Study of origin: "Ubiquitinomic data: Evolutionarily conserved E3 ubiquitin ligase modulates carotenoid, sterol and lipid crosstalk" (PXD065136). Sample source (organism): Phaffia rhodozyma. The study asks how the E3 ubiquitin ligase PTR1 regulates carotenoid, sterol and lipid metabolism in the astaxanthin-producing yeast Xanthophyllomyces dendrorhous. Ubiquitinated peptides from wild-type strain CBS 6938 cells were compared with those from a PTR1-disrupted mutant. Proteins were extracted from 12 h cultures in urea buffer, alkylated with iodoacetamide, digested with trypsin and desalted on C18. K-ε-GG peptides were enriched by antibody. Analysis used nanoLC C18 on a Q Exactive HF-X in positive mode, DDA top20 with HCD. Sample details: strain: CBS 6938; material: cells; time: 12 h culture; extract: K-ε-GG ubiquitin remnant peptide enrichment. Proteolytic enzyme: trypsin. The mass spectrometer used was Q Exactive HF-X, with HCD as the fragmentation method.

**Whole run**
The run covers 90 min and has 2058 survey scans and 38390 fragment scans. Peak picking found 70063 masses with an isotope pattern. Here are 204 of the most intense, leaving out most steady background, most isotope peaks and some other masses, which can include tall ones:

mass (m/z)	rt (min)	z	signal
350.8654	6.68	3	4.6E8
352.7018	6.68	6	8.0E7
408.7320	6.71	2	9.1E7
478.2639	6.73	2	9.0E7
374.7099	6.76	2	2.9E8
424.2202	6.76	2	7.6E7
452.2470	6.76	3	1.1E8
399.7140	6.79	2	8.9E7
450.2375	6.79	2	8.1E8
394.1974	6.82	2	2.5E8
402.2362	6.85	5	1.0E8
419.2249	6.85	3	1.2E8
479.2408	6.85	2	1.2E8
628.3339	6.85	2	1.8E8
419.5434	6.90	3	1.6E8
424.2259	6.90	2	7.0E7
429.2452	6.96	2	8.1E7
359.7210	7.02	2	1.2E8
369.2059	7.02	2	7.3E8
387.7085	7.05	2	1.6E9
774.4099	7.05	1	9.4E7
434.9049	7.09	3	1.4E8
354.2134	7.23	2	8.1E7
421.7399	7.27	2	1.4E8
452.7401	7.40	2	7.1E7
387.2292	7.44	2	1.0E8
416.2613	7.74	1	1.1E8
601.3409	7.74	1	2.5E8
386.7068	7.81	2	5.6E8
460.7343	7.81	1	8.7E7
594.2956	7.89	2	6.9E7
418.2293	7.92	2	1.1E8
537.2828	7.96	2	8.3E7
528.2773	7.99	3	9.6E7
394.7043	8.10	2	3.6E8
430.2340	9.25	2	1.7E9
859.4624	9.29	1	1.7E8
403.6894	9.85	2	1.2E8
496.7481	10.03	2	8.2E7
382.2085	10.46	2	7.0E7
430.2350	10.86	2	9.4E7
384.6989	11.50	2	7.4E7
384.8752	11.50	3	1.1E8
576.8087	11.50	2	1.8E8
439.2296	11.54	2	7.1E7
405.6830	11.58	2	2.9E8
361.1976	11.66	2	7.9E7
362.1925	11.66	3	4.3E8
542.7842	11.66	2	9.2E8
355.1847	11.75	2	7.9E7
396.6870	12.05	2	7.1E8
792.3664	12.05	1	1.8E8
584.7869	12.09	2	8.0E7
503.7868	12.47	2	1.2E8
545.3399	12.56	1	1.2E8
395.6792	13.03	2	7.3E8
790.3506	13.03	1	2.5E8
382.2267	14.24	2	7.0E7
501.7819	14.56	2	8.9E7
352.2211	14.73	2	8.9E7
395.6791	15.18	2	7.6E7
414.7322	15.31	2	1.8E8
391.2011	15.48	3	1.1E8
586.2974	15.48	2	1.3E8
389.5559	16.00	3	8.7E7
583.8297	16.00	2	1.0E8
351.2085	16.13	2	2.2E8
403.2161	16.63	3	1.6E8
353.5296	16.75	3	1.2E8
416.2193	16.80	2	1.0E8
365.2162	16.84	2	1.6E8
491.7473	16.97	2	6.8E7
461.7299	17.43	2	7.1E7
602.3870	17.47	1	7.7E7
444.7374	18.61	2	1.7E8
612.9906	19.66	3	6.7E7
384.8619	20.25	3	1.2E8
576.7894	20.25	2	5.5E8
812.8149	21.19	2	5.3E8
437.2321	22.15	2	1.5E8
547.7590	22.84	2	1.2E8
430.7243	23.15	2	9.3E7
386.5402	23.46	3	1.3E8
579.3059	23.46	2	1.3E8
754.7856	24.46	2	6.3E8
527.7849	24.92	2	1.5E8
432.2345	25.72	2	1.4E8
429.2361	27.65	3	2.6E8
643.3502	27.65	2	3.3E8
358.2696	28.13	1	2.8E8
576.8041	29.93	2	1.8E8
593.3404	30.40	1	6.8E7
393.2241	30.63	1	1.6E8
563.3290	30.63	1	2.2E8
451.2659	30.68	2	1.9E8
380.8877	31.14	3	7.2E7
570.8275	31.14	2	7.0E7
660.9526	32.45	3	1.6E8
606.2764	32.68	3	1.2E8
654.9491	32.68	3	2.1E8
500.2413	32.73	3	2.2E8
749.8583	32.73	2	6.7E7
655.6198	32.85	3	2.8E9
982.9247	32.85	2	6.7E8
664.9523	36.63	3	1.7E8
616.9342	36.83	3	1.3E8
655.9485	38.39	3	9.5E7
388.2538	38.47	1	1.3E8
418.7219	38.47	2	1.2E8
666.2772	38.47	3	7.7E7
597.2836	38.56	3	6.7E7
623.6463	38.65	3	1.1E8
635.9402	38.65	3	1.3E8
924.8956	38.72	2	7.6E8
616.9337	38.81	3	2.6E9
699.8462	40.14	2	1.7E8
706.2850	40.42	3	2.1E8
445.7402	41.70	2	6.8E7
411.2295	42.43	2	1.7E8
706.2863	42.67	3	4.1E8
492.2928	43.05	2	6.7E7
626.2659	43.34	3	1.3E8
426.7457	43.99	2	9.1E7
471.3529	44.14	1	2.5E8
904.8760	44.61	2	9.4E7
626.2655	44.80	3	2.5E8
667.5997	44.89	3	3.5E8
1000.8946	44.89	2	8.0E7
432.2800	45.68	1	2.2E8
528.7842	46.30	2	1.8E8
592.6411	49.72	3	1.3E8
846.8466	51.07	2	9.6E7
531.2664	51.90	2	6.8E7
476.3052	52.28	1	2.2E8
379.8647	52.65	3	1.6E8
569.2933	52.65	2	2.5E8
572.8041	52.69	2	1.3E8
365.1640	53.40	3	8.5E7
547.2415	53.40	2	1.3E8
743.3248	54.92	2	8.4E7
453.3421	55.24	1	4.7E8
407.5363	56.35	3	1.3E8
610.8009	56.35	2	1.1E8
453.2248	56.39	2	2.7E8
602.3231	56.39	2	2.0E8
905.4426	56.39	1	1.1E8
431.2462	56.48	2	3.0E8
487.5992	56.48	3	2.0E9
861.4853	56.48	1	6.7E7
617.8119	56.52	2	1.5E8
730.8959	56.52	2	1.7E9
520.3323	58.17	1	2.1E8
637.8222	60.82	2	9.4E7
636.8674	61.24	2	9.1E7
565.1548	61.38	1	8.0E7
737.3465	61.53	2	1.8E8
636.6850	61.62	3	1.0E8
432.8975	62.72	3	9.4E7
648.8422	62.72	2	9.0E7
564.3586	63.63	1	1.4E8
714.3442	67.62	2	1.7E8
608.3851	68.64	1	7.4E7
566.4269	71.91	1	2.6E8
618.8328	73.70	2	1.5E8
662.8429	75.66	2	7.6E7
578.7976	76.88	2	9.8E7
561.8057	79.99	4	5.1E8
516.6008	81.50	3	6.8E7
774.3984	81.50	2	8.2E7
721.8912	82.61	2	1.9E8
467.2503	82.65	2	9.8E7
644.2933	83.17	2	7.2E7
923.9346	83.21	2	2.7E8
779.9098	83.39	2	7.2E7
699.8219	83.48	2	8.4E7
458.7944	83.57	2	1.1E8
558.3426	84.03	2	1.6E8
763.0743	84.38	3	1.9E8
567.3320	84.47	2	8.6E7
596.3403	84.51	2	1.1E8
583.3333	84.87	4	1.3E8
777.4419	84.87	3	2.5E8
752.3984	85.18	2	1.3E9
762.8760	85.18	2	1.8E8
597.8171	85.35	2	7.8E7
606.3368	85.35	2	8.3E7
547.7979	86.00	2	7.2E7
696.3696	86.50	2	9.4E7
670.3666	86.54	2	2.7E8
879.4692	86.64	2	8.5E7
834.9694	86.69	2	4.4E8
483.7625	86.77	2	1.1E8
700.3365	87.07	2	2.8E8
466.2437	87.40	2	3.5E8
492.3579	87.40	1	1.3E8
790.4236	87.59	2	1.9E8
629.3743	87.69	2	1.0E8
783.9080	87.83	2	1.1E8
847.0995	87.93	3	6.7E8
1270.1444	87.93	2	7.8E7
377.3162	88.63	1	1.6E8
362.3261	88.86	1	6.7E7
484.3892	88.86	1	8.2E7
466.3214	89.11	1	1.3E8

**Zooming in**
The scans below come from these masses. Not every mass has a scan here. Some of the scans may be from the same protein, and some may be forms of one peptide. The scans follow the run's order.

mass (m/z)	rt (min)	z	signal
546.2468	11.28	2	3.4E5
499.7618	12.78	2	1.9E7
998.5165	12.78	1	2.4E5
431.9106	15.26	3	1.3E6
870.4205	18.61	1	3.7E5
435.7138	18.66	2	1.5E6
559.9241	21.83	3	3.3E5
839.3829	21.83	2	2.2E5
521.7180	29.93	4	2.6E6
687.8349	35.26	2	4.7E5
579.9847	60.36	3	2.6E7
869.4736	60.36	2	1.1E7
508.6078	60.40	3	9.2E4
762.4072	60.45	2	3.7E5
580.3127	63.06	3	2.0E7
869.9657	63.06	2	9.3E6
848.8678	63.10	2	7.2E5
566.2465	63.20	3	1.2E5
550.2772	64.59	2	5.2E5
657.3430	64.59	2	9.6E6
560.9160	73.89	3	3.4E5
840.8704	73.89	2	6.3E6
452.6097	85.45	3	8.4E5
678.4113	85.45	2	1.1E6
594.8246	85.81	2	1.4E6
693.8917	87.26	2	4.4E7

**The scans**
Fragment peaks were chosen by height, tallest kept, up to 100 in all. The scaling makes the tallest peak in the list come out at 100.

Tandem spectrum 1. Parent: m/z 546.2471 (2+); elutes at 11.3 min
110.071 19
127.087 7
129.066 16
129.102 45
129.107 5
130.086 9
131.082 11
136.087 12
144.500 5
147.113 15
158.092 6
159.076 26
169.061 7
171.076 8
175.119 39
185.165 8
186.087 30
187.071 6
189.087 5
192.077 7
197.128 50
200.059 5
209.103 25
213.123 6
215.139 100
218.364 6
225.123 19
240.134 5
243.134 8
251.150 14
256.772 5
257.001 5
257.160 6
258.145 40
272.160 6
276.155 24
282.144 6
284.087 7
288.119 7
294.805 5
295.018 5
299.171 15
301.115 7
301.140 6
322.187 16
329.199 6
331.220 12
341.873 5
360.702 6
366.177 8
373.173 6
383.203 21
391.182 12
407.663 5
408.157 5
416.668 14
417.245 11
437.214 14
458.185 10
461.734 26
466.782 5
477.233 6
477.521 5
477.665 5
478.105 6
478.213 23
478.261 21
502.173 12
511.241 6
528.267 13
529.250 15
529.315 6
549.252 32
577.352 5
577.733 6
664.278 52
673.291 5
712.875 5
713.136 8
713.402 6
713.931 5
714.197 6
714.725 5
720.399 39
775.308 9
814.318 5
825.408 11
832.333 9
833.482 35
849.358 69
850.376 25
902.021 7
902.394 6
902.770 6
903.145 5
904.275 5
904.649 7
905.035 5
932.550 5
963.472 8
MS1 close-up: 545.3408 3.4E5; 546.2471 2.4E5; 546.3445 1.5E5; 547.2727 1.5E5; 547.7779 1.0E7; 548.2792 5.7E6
Ions assigned: y(1) = 147.11; y(2) = 276.16; y(3) = 391.18; y(4) = 478.21; y(5) = 549.25; y(6) = 664.28; y(8) = 849.36; b(2) = 243.13; y(1)-H2O = 129.10; y(1)-NH3 = 130.09; y(2)-H2O = 258.15; y(3)-H2O = 373.17; y(7)-NH3 = 775.31; y(8)-NH3 = 832.33; y(8)-NH3^2 = 416.67; b(2)-H2O = 225.12; b(3)-H2O = 282.14; a(2) = 215.14; a(3) = 272.16; int(IGQ) = 299.17; int(GQD) = 301.12
Proposed sequence: EIGQDASDEK
P(correct): 99%

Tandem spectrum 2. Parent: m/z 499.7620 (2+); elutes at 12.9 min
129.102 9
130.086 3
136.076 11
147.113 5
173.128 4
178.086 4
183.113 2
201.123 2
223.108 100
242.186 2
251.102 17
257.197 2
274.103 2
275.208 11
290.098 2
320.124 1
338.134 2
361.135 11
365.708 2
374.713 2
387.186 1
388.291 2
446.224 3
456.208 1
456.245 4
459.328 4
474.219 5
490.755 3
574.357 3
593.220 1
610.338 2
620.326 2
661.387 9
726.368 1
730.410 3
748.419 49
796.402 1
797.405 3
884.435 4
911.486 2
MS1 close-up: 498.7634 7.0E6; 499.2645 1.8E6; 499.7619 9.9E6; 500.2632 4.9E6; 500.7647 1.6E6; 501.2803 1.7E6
Ions assigned: y(1) = 147.11; y(2) = 275.21; y(3) = 388.29; y(4) = 459.33; y(5) = 574.36; y(6) = 661.39; y(7) = 748.42; y(7)^2 = 374.71; y(8) = 911.49; y(8)^2 = 456.25; b(2) = 251.10; b(3) = 338.13; y(1)-H2O = 129.10; y(1)-NH3 = 130.09; y(2)-H2O = 257.20; y(7)-H2O = 730.41; y(7)-H2O^2 = 365.71; b(3)-H2O = 320.12; b(6)-H2O = 593.22; a(2) = 223.11; parent-H2O^2 = 490.76; int(IK) = 242.19; int(SDA) = 274.10; int(SSD) = 290.10; int(SSDA) = 361.14; int(SDAI) = 387.19; imm. Y = 136.08
Proposed sequence: SYSSDAIKK
P(correct): 99%

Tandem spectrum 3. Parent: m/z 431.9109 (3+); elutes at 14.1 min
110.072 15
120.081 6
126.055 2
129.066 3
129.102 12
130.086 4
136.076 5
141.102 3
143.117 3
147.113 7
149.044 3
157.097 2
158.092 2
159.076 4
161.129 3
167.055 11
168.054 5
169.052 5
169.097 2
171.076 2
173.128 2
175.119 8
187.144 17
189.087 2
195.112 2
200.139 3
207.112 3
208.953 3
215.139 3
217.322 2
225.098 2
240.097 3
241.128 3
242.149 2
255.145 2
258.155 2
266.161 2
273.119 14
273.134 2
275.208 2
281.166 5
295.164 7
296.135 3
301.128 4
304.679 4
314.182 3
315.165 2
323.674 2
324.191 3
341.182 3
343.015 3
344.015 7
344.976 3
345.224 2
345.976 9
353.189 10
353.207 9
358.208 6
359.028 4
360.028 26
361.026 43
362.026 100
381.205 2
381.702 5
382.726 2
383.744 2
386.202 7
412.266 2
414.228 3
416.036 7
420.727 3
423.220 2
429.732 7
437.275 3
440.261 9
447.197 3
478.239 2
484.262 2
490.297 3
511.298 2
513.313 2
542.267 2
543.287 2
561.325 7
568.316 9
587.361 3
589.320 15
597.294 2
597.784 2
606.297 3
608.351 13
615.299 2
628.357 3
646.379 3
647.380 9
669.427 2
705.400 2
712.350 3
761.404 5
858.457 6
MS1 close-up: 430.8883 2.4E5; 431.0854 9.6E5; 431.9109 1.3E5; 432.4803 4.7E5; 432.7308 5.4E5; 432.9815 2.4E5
Ions assigned: y(1) = 175.12; y(4) = 440.26; y(5) = 511.30; y(6) = 608.35; y(6)^2 = 304.68; y(7) = 705.40; y(7)^2 = 353.21; b(2) = 258.16; b(5) = 589.32; b(5)^2 = 295.16; y(1)-NH3 = 158.09; y(2)-NH3 = 255.15; b(2)-NH3 = 241.13; a(5) = 561.33; imm. H = 110.07
Proposed sequence: TRPPHPPAPAPR
P(correct): 99%
Another precursor seems to contribute: TGNILQQNPPHDHKK (4+, m/z 432.48): y(1) = 147.11; b(2) = 159.08; b(3) = 273.12; y(2) = 275.21; b(4) = 386.20; y(3) = 412.27; y(6) = 761.40; y(7) = 858.46

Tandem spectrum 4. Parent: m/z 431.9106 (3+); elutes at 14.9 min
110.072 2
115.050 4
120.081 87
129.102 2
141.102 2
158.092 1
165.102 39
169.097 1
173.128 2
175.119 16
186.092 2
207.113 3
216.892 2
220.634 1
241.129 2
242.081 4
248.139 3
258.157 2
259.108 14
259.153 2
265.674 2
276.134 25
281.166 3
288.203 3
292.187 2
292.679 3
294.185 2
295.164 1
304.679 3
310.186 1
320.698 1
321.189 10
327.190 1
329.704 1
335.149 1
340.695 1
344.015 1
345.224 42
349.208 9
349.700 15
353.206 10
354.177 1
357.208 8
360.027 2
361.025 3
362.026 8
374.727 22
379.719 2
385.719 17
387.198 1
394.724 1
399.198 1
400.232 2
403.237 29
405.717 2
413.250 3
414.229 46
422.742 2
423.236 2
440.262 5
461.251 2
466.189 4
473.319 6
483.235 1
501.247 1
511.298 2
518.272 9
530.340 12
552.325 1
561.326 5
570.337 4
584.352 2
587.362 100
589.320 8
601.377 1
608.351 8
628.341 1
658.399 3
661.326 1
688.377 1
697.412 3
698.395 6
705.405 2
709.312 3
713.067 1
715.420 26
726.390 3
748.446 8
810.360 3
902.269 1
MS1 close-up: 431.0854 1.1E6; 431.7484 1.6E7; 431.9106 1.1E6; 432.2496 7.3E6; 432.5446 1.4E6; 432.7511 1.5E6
Same precursor as scan 3. Recurring here: that scan's b(5)^2, y(1), y(4), y(5), y(6), y(6)^2, y(7) and y(7)^2.
Ions assigned: y(1) = 175.12; y(4) = 440.26; y(4)^2 = 220.63; y(5) = 511.30; y(6) = 608.35; y(6)^2 = 304.68; y(7) = 705.41; y(7)^2 = 353.21; b(2) = 258.16; b(5) = 589.32; b(5)^2 = 295.16; y(1)-NH3 = 158.09; y(4)-NH3 = 423.24; y(7)-NH3 = 688.38; b(2)-NH3 = 241.13; a(5) = 561.33; imm. H = 110.07
Proposed sequence: TRPPHPPAPAPR
P(correct): 90%

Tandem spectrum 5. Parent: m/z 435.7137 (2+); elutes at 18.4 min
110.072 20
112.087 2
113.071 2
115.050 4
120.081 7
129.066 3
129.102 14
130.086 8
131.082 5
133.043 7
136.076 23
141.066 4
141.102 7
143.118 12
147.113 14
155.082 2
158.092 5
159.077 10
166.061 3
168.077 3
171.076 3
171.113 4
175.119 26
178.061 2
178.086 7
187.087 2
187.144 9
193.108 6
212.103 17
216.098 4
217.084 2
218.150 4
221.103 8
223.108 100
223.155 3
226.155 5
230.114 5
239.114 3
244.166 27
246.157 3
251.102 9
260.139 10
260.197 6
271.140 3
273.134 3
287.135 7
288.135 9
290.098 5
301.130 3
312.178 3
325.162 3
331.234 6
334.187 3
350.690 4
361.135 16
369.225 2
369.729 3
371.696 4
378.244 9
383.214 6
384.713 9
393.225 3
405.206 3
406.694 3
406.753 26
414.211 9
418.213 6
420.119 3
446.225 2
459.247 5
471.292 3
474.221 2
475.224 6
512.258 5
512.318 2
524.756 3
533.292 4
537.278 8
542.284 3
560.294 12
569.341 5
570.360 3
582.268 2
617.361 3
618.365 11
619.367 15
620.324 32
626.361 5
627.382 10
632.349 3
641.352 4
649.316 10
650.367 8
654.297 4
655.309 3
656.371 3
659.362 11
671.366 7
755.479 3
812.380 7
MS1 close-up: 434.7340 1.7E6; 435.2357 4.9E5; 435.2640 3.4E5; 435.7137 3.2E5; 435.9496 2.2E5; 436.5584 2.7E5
Relative to scan 2, the neutral mass is about 128.10 Da lighter. The peaks in common include scan 2's b(2) and y(1). Moved by the same mass: that scan's y(3) to 260.20 (y(2) here), y(4) to 331.23 (y(3) here), y(6) to 533.29 (y(5) here), y(7) to 620.32 (y(6) here).
Ions assigned: y(1) = 147.11; y(2) = 260.20; y(3) = 331.23; y(5) = 533.29; y(6) = 620.32; b(2) = 251.10; y(1)-H2O = 129.10; y(1)-NH3 = 130.09; a(2) = 223.11; int(SSD) = 290.10; int(SSDA) = 361.14; imm. Y = 136.08
Proposed sequence: SYSSDAIK
P(correct): 98%

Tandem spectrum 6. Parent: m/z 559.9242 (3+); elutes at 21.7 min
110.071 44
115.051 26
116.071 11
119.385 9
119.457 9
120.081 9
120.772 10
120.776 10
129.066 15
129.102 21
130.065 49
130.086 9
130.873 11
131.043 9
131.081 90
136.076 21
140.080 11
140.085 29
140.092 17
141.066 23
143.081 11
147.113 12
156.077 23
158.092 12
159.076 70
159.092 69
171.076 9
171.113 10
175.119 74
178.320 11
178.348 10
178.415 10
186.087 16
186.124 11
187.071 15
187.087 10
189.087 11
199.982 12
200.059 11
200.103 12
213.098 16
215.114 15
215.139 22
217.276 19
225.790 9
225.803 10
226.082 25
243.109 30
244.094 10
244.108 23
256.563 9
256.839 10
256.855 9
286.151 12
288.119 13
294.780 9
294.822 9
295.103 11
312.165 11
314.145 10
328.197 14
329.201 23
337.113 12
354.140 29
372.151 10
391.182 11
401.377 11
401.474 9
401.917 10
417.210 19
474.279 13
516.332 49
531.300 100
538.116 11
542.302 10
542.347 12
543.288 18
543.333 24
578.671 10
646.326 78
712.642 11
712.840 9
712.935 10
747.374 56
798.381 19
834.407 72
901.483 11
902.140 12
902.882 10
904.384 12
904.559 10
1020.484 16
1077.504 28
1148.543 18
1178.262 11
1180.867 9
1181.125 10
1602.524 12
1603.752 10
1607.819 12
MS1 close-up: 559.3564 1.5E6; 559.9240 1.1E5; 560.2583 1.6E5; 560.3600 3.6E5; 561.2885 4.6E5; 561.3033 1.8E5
Ions assigned: y(1) = 175.12; y(3) = 474.28; y(4) = 531.30; y(5) = 646.33; y(6) = 747.37; y(7) = 834.41; y(8) = 1020.48; y(9) = 1077.50; y(10) = 1148.54; b(2) = 159.08; b(3) = 288.12; y(1)-NH3 = 158.09; b(2)-H2O = 141.07; a(2) = 131.08; int(NQA) = 314.15; int(ENQ-H2O) = 354.14; int(ENQ) = 372.15; imm. W = 159.09
Proposed sequence: SAENQAGWSTDGGK(+114.04)R
P(correct): 99%

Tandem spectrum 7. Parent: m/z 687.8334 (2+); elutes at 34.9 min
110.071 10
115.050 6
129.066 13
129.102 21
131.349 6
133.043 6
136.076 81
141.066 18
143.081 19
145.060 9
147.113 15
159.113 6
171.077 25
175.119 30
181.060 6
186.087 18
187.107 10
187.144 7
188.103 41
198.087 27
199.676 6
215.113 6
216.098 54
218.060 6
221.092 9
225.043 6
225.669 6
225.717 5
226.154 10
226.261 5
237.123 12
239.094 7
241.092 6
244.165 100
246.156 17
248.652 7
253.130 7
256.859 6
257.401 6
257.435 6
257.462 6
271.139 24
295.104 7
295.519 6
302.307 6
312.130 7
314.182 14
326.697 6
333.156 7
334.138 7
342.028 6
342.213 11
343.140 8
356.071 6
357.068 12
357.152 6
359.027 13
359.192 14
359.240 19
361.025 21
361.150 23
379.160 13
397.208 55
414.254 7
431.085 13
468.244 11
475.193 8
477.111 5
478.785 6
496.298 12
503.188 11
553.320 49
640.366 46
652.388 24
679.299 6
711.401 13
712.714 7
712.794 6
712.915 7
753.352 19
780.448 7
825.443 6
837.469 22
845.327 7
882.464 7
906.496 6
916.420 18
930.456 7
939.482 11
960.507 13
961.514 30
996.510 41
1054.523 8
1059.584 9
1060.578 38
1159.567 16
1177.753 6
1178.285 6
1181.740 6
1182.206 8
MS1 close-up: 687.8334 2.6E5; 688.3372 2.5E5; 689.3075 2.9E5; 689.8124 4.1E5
Ions assigned: y(1) = 147.11; y(2) = 244.17; y(3) = 359.19; y(6) = 640.37; y(7) = 711.40; y(8) = 825.44; y(9) = 882.46; y(10) = 939.48; y(11) = 996.51; y(12) = 1159.57; b(2) = 216.10; b(3) = 379.16; y(1)-H2O = 129.10; y(2)-H2O = 226.15; b(2)-H2O = 198.09; b(3)-H2O = 361.15; b(5)-H2O = 475.19; a(2) = 188.10; int(PAID) = 397.21; imm. Y = 136.08
Proposed sequence: NTYGGGNAPAIDPK
P(correct): 99%

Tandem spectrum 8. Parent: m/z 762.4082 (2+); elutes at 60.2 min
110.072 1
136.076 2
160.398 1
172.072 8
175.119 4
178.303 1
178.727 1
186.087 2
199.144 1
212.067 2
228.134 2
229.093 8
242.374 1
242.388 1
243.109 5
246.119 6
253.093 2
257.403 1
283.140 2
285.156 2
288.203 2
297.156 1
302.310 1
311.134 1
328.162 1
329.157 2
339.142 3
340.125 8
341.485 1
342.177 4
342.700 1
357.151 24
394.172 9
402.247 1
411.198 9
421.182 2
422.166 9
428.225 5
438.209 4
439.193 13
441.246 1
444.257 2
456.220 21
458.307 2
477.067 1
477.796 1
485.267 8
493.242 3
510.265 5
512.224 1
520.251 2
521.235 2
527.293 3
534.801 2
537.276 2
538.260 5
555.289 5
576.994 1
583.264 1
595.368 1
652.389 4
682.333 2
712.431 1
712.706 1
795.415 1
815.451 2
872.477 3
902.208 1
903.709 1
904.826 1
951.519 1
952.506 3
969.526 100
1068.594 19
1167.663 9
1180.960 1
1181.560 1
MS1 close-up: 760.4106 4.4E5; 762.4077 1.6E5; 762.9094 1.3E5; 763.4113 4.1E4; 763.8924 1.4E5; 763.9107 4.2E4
Ions assigned: y(1) = 175.12; y(2) = 288.20; y(4) = 458.31; y(5) = 595.37; y(6) = 652.39; y(7) = 815.45; y(8) = 872.48; y(9) = 969.53; y(9)^2 = 485.27; y(10) = 1068.59; y(10)^2 = 534.80; y(11) = 1167.66; b(2) = 172.07; b(3) = 229.09; b(4) = 357.15; b(5) = 456.22; b(6) = 555.29; y(8)-NH3^2 = 428.23; y(9)-NH3 = 952.51; b(3)-NH3 = 212.07; b(4)-H2O = 339.14; b(4)-NH3 = 340.13; b(5)-H2O = 438.21; b(5)-NH3 = 439.19; b(6)-H2O = 537.28; b(6)-NH3 = 538.26; a(4) = 329.16; a(6) = 527.29; int(GQ) = 186.09; int(VV) = 199.14; int(QV) = 228.13; int(GGQ) = 243.11; int(GQV) = 285.16; int(GGQV) = 342.18; int(PGYGH) = 512.22; int(PGYGHA) = 583.26; imm. H = 110.07; imm. Y = 136.08
Proposed sequence: NGGQVVPGYGHAVLR
P(correct): 99%

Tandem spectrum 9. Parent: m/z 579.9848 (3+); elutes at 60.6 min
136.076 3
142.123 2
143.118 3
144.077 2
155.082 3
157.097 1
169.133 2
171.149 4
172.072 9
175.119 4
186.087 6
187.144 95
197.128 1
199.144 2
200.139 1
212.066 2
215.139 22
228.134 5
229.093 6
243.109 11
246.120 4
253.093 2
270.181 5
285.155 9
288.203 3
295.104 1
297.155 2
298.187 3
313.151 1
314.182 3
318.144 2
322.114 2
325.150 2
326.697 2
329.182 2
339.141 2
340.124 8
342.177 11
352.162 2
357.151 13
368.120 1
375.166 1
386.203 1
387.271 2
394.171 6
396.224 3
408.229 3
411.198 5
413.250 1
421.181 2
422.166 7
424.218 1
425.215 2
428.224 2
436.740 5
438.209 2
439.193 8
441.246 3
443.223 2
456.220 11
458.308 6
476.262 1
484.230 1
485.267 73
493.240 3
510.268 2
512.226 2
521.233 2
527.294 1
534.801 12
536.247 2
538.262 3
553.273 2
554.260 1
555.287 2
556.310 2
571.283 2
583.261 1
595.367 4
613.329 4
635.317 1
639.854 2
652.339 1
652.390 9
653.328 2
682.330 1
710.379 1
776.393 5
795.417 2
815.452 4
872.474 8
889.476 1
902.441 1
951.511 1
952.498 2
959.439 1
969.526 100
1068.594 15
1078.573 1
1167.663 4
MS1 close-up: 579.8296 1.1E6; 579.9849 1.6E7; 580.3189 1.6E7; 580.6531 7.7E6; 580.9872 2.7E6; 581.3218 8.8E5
Against scan 8, this peptide measures about 214.13 Da heavier. Shared peaks include scan 8's y(6), y(7), y(8), y(9), y(9)^2, y(10), y(10)^2 and y(11). Moved by the same mass: scan 8's b(2) to 386.20 (b(4) here), b(3) to 443.22 (b(5) here), b(4) to 571.28 (b(6) here).
Ions assigned: y(1) = 175.12; y(2) = 288.20; y(3) = 387.27; y(4) = 458.31; y(5) = 595.37; y(5)^2 = 298.19; y(6) = 652.39; y(6)^2 = 326.70; y(7) = 815.45; y(7)^2 = 408.23; y(8) = 872.47; y(8)^2 = 436.74; y(9) = 969.53; y(9)^2 = 485.27; y(10) = 1068.59; y(10)^2 = 534.80; y(11) = 1167.66; b(2) = 215.14; b(3) = 329.18; b(4) = 386.20; b(5) = 443.22; b(6) = 571.28; y(8)-NH3^2 = 428.22; y(9)-NH3 = 952.50; y(12)-NH3^2 = 639.85; b(2)-H2O = 197.13; b(5)-H2O = 425.22; b(6)-H2O = 553.27; b(6)-NH3 = 554.26; b(7)-H2O = 652.34; b(7)-NH3 = 653.33; a(2) = 187.14; int(NG-CO) = 144.08; int(PG) = 155.08; int(VV-CO) = 171.15; int(NG) = 172.07; int(GQ) = 186.09; int(VV) = 199.14; int(LN-CO) = 200.14; int(LN) = 228.13; int(NGG) = 229.09; int(GGQ) = 243.11; int(LNG) = 285.16; int(PGY) = 318.14; int(LNGG) = 342.18; int(NGGQ) = 357.15; int(PGYG) = 375.17; int(PGYGH) = 512.23; int(PGYGHA) = 583.26; imm. Y = 136.08
Proposed sequence: TLNGGQVVPGYGHAVLR
P(correct): 99%

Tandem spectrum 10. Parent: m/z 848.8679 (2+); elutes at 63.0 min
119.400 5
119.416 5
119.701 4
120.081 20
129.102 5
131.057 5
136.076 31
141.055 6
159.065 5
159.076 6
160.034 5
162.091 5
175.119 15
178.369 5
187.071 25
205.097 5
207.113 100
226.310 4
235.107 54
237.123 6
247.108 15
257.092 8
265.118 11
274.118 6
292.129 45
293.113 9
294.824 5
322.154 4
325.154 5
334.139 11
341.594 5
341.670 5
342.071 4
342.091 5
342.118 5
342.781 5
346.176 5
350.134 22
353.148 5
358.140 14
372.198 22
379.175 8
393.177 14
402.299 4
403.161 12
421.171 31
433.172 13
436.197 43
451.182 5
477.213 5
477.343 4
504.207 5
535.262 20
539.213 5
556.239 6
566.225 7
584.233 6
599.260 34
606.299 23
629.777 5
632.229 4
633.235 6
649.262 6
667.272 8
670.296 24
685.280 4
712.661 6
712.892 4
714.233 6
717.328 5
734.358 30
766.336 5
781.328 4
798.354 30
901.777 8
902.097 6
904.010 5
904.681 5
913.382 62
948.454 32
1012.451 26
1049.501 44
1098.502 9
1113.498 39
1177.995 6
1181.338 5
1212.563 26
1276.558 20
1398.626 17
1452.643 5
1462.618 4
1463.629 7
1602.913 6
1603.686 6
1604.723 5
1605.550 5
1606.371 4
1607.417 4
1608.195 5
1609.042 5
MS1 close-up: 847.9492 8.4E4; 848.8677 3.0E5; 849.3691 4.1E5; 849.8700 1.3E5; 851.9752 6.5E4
Ions assigned: y(1) = 175.12; y(2) = 322.15; y(3) = 379.18; y(4) = 436.20; y(5) = 599.26; y(6) = 670.30; y(7) = 798.35; y(8) = 913.38; y(9) = 1012.45; y(10) = 1113.50; y(11) = 1276.56; y(13) = 1462.62; b(2) = 235.11; b(3) = 292.13; b(4) = 421.17; b(5) = 584.23; b(6) = 685.28; y(4)-CH4SO = 372.20; y(5)-CH4SO = 535.26; y(6)-CH4SO = 606.30; y(7)-CH4SO = 734.36; y(7)-NH3 = 781.33; y(9)-CH4SO = 948.45; y(10)-CH4SO = 1049.50; y(11)-CH4SO = 1212.56; y(11)-H2O^2 = 629.78; y(13)-CH4SO = 1398.63; b(3)-H2O = 274.12; b(4)-H2O = 403.16; b(5)-H2O = 566.23; b(6)-H2O = 667.27; b(7)-H2O = 766.34; a(2) = 207.11; a(4) = 393.18; a(5) = 556.24; int(GE-CO) = 159.08; int(GE) = 187.07; int(FG) = 205.10; int(YT-CO) = 237.12; int(YT-H2O) = 247.11; int(YT) = 265.12; int(EY) = 293.11; int(FGE) = 334.14; int(GEY) = 350.13; int(GEYT) = 451.18; imm. F = 120.08; imm. Y = 136.08; y(13) isotope = 1463.63
Proposed sequence: SFGEYTVDQAYGGM(+15.99)R
P(correct): 99%

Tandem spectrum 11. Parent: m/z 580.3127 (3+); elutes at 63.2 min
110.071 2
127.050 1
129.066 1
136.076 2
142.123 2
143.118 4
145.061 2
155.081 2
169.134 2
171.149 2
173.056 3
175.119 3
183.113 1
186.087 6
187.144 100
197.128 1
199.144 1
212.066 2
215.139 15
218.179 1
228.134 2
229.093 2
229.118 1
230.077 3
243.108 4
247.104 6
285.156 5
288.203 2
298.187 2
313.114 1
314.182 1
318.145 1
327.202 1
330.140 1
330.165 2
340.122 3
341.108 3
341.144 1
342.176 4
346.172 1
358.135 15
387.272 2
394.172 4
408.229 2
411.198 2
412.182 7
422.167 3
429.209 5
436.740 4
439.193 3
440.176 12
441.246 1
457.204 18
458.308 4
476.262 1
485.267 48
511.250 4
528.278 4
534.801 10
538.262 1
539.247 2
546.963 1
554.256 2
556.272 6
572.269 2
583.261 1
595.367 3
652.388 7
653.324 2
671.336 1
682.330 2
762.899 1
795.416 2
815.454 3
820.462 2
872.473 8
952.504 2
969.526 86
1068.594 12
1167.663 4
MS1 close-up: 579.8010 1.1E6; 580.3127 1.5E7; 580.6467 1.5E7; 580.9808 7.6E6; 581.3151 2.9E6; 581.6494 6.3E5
Compared with scan 9, this peptide measures about 0.98 Da heavier. The peaks in common include that scan's y(7)^2, y(8), y(8)^2, y(9), y(9)^2, y(10), y(10)^2 and y(11). Moved by the same mass: scan 9's b(3) to 330.17, b(6) to 572.27.
Ions assigned: y(1) = 175.12; y(2) = 288.20; y(3) = 387.27; y(4) = 458.31; y(5) = 595.37; y(5)^2 = 298.19; y(6) = 652.39; y(7) = 815.45; y(7)^2 = 408.23; y(8) = 872.47; y(8)^2 = 436.74; y(9) = 969.53; y(9)^2 = 485.27; y(10) = 1068.59; y(10)^2 = 534.80; y(11) = 1167.66; y(15)^2 = 762.90; b(2) = 215.14; b(3) = 330.17; b(6) = 572.27; b(7) = 671.34; y(9)-NH3 = 952.50; b(2)-H2O = 197.13; b(6)-H2O = 554.26; b(7)-H2O = 653.32; a(2) = 187.14; int(N(+0.98)G-CO) = 145.06; int(PG) = 155.08; int(VV-CO) = 171.15; int(N(+0.98)G) = 173.06; int(GQ) = 186.09; int(VV) = 199.14; int(QV) = 228.13; int(LN(+0.98)) = 229.12; int(N(+0.98)GG) = 230.08; int(GGQ) = 243.11; int(GQV) = 285.16; int(PGY) = 318.15; int(QVV) = 327.20; int(GGQV) = 342.18; int(N(+0.98)GGQ) = 358.14; int(PGYGHA) = 583.26; imm. H = 110.07; imm. Y = 136.08
Proposed sequence: TLN(+0.98)GGQVVPGYGHAVLR
P(correct): 98%

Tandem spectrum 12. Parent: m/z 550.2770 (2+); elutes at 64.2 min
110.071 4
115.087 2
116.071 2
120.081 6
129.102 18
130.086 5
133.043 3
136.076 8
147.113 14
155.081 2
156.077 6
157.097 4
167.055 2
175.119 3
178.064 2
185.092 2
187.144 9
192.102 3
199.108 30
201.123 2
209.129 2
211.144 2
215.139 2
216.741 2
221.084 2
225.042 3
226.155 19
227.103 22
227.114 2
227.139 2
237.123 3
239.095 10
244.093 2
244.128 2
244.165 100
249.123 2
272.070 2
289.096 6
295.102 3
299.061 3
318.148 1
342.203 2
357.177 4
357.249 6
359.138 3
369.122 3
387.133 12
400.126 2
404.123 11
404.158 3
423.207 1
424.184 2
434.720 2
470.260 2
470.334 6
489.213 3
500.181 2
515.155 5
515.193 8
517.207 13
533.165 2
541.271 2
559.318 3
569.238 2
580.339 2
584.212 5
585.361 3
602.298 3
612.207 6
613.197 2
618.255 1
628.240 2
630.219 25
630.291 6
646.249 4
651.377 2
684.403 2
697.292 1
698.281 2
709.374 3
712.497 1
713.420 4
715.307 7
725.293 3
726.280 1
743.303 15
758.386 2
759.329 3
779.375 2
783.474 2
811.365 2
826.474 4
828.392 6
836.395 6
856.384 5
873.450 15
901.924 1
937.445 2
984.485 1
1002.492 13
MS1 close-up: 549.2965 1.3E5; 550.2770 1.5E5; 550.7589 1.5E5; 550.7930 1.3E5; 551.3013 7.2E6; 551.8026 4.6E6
Ions assigned: y(1) = 147.11; y(2) = 244.17; y(3) = 357.25; y(4) = 470.33; y(5) = 585.36; y(6) = 713.42; y(7) = 873.45; y(8) = 1002.49; b(2) = 227.10; b(3) = 387.13; b(4) = 515.19; b(5) = 630.22; b(6) = 743.30; b(7) = 856.38; y(1)-H2O = 129.10; y(1)-NH3 = 130.09; y(2)-H2O = 226.16; y(2)-NH3 = 227.14; y(8)-H2O = 984.49; b(3)-H2O = 369.12; b(5)-H2O = 612.21; b(5)-NH3 = 613.20; b(6)-H2O = 725.29; b(6)-NH3 = 726.28; a(2) = 199.11; a(3) = 359.14; a(6) = 715.31; a(7) = 828.39; parent-H2O^2 = 541.27; int(LP) = 211.14; int(QD) = 244.09; int(C(+57.02)Q) = 289.10; int(DLL) = 342.20; int(QDL) = 357.18; int(C(+57.02)QD) = 404.12; int(QDLL) = 470.26; int(C(+57.02)QDL) = 517.21; int(EC(+57.02)QD) = 533.17; imm. C(cam) = 133.04
Proposed sequence: PEC(+57.02)QDLLPK
P(correct): 99%

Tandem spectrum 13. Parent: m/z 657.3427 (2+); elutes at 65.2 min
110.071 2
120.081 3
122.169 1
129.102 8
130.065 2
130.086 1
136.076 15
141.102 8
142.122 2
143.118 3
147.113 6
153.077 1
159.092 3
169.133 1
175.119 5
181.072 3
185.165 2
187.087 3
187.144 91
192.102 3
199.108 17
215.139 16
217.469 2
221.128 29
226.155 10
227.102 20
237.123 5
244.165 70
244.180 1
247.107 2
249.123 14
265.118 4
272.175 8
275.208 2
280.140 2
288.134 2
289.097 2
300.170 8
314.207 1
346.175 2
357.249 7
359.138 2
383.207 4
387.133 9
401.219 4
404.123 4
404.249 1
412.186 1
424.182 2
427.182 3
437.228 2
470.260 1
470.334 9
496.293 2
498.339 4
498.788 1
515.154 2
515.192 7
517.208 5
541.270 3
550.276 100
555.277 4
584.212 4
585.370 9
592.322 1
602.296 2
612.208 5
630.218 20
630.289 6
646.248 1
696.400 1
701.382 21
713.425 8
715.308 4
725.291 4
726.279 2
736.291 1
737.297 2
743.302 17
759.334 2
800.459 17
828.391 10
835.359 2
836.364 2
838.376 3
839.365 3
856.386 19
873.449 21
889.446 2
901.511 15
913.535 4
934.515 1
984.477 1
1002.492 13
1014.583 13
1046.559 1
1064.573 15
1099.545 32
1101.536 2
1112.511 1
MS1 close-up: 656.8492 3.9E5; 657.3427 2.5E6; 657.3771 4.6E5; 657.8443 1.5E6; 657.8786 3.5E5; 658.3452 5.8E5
Relative to scan 12, this peptide measures about 214.13 Da heavier. The two peak together, so the shorter may have broken off the longer in the ion source. The peaks in common include that scan's y(1), y(2), y(3), y(4), y(6), y(7) and y(8).
Ions assigned: y(1) = 147.11; y(2) = 244.17; y(3) = 357.25; y(4) = 470.33; y(6) = 713.43; y(7) = 873.45; y(7)^2 = 437.23; y(8) = 1002.49; y(9) = 1099.55; y(9)^2 = 550.28; b(2) = 215.14; y(1)-H2O = 129.10; y(1)-NH3 = 130.09; y(2)-H2O = 226.16; y(8)-H2O = 984.48; y(9)-H2O^2 = 541.27; a(2) = 187.14; int(PE-CO) = 199.11; int(PE) = 227.10; int(C(+57.02)Q) = 289.10; int(PEC(+57.02)) = 387.13; int(C(+57.02)QD) = 404.12; int(QDLL) = 470.26; int(PEC(+57.02)Q) = 515.19; int(C(+57.02)QDL) = 517.21; int(PEC(+57.02)QD) = 630.22; int(PEC(+57.02)QDL) = 743.30
Proposed sequence: TIPEC(+57.02)QDLLPK
P(correct): 99%

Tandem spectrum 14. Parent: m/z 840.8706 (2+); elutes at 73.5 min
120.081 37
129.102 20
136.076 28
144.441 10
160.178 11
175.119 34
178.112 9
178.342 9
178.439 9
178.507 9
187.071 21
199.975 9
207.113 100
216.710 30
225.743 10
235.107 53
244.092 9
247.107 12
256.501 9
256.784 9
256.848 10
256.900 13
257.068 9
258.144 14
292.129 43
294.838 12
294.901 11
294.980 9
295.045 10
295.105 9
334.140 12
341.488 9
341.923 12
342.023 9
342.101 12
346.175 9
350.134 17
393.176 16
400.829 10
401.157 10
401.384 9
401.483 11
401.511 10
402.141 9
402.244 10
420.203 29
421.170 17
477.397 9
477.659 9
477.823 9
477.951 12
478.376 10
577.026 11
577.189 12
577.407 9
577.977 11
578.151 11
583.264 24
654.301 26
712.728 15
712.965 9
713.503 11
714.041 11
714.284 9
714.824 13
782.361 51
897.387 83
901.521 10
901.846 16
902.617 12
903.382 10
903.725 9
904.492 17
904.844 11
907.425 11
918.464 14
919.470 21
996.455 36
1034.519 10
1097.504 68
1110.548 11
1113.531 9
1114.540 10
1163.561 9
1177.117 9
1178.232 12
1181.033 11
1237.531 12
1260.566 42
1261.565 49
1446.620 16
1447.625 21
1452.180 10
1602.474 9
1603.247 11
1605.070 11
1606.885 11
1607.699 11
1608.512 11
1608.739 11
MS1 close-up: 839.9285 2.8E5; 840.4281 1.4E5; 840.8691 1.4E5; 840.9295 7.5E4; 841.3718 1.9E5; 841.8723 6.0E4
Relative to scan 10, this peptide measures about 15.99 Da lighter. Recurring here: scan 10's b(2), b(3), b(4) and y(1). Moved by the same mass: scan 10's y(4) to 420.20, y(5) to 583.26, y(6) to 654.30, y(7) to 782.36, y(8) to 897.39.
Ions assigned: y(1) = 175.12; y(4) = 420.20; y(5) = 583.26; y(6) = 654.30; y(7) = 782.36; y(8) = 897.39; y(9) = 996.46; y(10) = 1097.50; y(11) = 1260.57; y(13) = 1446.62; b(2) = 235.11; b(3) = 292.13; b(4) = 421.17; a(2) = 207.11; a(4) = 393.18; int(GE) = 187.07; int(DQ) = 244.09; int(FGE) = 334.14; int(GEY) = 350.13; imm. F = 120.08; imm. Y = 136.08; y(11) isotope = 1261.57; y(13) isotope = 1447.63
Proposed sequence: SFGEYTVDQAYGGMR
P(correct): 99%

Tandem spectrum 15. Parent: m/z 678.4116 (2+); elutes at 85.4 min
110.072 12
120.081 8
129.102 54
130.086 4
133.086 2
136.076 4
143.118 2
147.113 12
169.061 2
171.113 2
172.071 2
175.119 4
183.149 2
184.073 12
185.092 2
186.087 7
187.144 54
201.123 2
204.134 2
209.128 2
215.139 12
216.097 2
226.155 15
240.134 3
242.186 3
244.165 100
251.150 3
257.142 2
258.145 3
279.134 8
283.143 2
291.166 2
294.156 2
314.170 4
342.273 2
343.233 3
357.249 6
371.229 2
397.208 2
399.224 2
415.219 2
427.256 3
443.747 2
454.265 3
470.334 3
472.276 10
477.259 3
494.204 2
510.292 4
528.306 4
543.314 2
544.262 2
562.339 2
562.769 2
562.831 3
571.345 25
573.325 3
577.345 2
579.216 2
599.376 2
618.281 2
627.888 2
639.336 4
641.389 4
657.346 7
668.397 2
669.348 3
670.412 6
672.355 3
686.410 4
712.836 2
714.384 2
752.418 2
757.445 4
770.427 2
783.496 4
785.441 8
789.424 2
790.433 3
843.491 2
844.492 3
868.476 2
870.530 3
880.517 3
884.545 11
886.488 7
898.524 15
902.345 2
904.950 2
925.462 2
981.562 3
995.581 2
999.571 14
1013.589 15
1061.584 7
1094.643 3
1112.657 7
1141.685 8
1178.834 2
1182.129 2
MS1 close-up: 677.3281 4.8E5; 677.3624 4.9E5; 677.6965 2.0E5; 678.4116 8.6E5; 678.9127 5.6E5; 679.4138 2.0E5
Ions assigned: y(1) = 147.11; y(2) = 244.17; y(3) = 357.25; y(4) = 470.33; y(5) = 599.38; y(6) = 670.41; y(7) = 783.50; y(8) = 884.55; y(9) = 1013.59; y(10) = 1141.69; y(10)^2 = 571.35; y(11)^2 = 627.89; b(2) = 215.14; b(3) = 343.23; b(4) = 472.28; b(5) = 573.33; b(6) = 686.41; b(7) = 757.45; b(8) = 886.49; b(8)^2 = 443.75; b(9) = 999.57; b(10) = 1112.66; y(1)-H2O = 129.10; y(1)-NH3 = 130.09; y(2)-H2O = 226.16; y(9)-H2O = 995.58; y(10)-H2O^2 = 562.34; y(10)-NH3^2 = 562.83; b(4)-H2O = 454.27; b(6)-H2O = 668.40; b(8)-H2O = 868.48; b(9)-H2O = 981.56; b(10)-H2O = 1094.64; a(2) = 187.14; int(KE-H2O) = 240.13; int(LK) = 242.19; int(KE) = 258.15; int(LAE) = 314.17; int(LKE) = 371.23; int(ETLA) = 415.22; int(LAEL) = 427.26
Proposed sequence: TLKETLAELIPK
P(correct): 99%

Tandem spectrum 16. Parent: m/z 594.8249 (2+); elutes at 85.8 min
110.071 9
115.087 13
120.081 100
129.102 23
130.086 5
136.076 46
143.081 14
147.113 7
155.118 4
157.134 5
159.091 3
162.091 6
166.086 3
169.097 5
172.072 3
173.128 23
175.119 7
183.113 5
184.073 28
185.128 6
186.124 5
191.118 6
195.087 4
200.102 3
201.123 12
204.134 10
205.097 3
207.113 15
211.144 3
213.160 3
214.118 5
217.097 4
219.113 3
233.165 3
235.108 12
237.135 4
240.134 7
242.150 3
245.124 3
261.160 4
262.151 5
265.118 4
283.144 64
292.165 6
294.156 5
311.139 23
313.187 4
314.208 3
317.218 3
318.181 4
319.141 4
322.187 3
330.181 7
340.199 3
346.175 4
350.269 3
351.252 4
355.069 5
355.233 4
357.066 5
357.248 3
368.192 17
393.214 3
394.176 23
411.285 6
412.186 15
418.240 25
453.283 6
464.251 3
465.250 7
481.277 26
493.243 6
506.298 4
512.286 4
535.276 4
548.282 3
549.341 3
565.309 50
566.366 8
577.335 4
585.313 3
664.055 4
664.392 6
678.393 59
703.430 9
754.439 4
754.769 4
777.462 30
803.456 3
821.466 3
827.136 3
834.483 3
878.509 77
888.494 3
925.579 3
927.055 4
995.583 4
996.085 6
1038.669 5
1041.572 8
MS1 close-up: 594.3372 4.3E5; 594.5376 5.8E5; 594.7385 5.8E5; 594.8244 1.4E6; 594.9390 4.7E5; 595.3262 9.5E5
Ions assigned: y(1) = 175.12; y(2) = 262.15; y(4) = 418.24; y(5) = 565.31; y(6) = 678.39; y(7) = 777.46; y(8) = 878.51; y(9) = 1041.57; b(2) = 311.14; b(3) = 412.19; y(2)-NH3 = 245.12; y(5)-NH3 = 548.28; y(9)-H2O^2 = 512.29; b(3)-H2O = 394.18; b(4)-H2O = 493.24; a(2) = 283.14; int(TV-CO) = 173.13; int(TV-H2O) = 183.11; int(TV) = 201.12; int(FG) = 205.10; int(VL) = 213.16; int(LF-CO) = 233.17; int(LF) = 261.16; int(YT) = 265.12; int(TVL) = 314.21; int(LFG) = 318.18; imm. F = 120.08; imm. Y = 136.08
Proposed sequence: FYTVLFGVSR
P(correct): 99%

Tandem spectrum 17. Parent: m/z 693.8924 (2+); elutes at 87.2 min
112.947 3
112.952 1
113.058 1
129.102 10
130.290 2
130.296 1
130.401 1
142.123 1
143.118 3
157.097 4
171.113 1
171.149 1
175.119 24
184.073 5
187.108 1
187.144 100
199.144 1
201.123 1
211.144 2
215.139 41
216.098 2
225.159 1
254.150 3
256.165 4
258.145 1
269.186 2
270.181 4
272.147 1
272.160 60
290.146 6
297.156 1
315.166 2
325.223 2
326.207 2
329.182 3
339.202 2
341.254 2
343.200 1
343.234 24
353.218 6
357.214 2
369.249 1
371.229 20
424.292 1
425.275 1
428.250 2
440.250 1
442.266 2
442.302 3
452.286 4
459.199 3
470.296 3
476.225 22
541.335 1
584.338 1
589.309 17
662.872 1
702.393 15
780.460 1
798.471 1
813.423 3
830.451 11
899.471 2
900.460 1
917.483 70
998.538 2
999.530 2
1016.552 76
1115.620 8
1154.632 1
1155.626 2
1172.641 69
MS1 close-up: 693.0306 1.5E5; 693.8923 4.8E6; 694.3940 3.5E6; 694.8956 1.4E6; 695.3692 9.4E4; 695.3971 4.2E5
Ions assigned: y(1) = 175.12; y(2) = 290.15; y(3) = 476.23; y(4) = 589.31; y(5) = 702.39; y(6) = 830.45; y(7) = 917.48; y(8) = 1016.55; y(9) = 1115.62; y(10) = 1172.64; b(2) = 215.14; b(3) = 272.16; b(4) = 371.23; b(5) = 470.30; b(8) = 798.47; y(3)-NH3 = 459.20; y(6)-NH3 = 813.42; y(7)-H2O = 899.47; y(7)-NH3 = 900.46; y(8)-H2O = 998.54; y(8)-NH3 = 999.53; y(10)-H2O = 1154.63; b(3)-H2O = 254.15; b(4)-H2O = 353.22; b(5)-H2O = 452.29; b(8)-H2O = 780.46; a(2) = 187.14; a(4) = 343.23; a(5) = 442.30; int(GV-CO) = 129.10; int(LG-CO) = 143.12; int(GV) = 157.10; int(LG) = 171.11; int(VV-CO) = 171.15; int(VS) = 187.11; int(VV) = 199.14; int(SQ) = 216.10; int(GVV) = 256.17; int(LGV) = 270.18; int(VSQ-H2O) = 297.16; int(VSQ) = 315.17; int(SQL) = 329.18; int(GVVS) = 343.20; int(LGVV) = 369.25; int(VSQL) = 428.25; int(SQLI) = 442.27
Proposed sequence: TLGVVSQLIWDR
P(correct): 99%

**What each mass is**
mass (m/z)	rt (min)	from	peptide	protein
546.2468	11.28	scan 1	EIGQDASDEK	CIT1
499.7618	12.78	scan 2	SYSSDAIKK	CIT1
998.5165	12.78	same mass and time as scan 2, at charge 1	SYSSDAIKK	CIT1
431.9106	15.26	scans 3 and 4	TRPPHPPAPAPR	RING-type E3 ubiquitin transferase (A0A0F7SJJ5)
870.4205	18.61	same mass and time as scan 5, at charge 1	SYSSDAIK	CIT1
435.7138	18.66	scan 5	SYSSDAIK	CIT1
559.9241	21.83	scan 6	SAENQAGWSTDGGK(+114.04)R	RING-type E3 ubiquitin transferase (A0A0F7SJJ5)
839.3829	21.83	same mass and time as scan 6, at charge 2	SAENQAGWSTDGGK(+114.04)R	RING-type E3 ubiquitin transferase (A0A0F7SJJ5)
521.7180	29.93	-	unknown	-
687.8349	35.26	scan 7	NTYGGGNAPAIDPK	CIT1
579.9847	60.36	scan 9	TLNGGQVVPGYGHAVLR	CIT1
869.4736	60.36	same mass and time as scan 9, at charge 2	TLNGGQVVPGYGHAVLR	CIT1
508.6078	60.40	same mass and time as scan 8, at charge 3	NGGQVVPGYGHAVLR	CIT1
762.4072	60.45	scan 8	NGGQVVPGYGHAVLR	CIT1
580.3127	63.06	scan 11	TLN(+0.98)GGQVVPGYGHAVLR	CIT1
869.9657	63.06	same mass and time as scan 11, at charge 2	TLN(+0.98)GGQVVPGYGHAVLR	CIT1
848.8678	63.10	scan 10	SFGEYTVDQAYGGM(+15.99)R	CIT1
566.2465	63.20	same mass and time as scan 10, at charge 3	SFGEYTVDQAYGGM(+15.99)R	CIT1
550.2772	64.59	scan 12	PEC(+57.02)QDLLPK	CIT1
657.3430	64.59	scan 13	TIPEC(+57.02)QDLLPK	CIT1
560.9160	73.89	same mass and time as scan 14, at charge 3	SFGEYTVDQAYGGMR	CIT1
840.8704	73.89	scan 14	SFGEYTVDQAYGGMR	CIT1
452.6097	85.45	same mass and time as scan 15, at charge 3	TLKETLAELIPK	CIT1
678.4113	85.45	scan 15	TLKETLAELIPK	CIT1
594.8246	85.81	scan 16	FYTVLFGVSR	CIT1
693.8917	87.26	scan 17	TLGVVSQLIWDR	CIT1

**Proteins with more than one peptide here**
- Scans 1, 2, 5, 7, 8, 9, 10, 11, 12, 13, 14, 15, 16 and 17: 12 peptides of Citrate synthase (CIT1, A0A1C9UKZ3, Phaffia rhodozyma). These scans cover residues 29-40, 56-70, 94-104, 216-229, 315-324, 332-348, 416-437 and 448-456 of its 461 residues.
- Scans 3, 4 and 6: 2 peptides of RING-type E3 ubiquitin transferase (A0A0F7SJJ5, Phaffia rhodozyma). These scans cover residues 91-102 and 884-898 of its 1120 residues.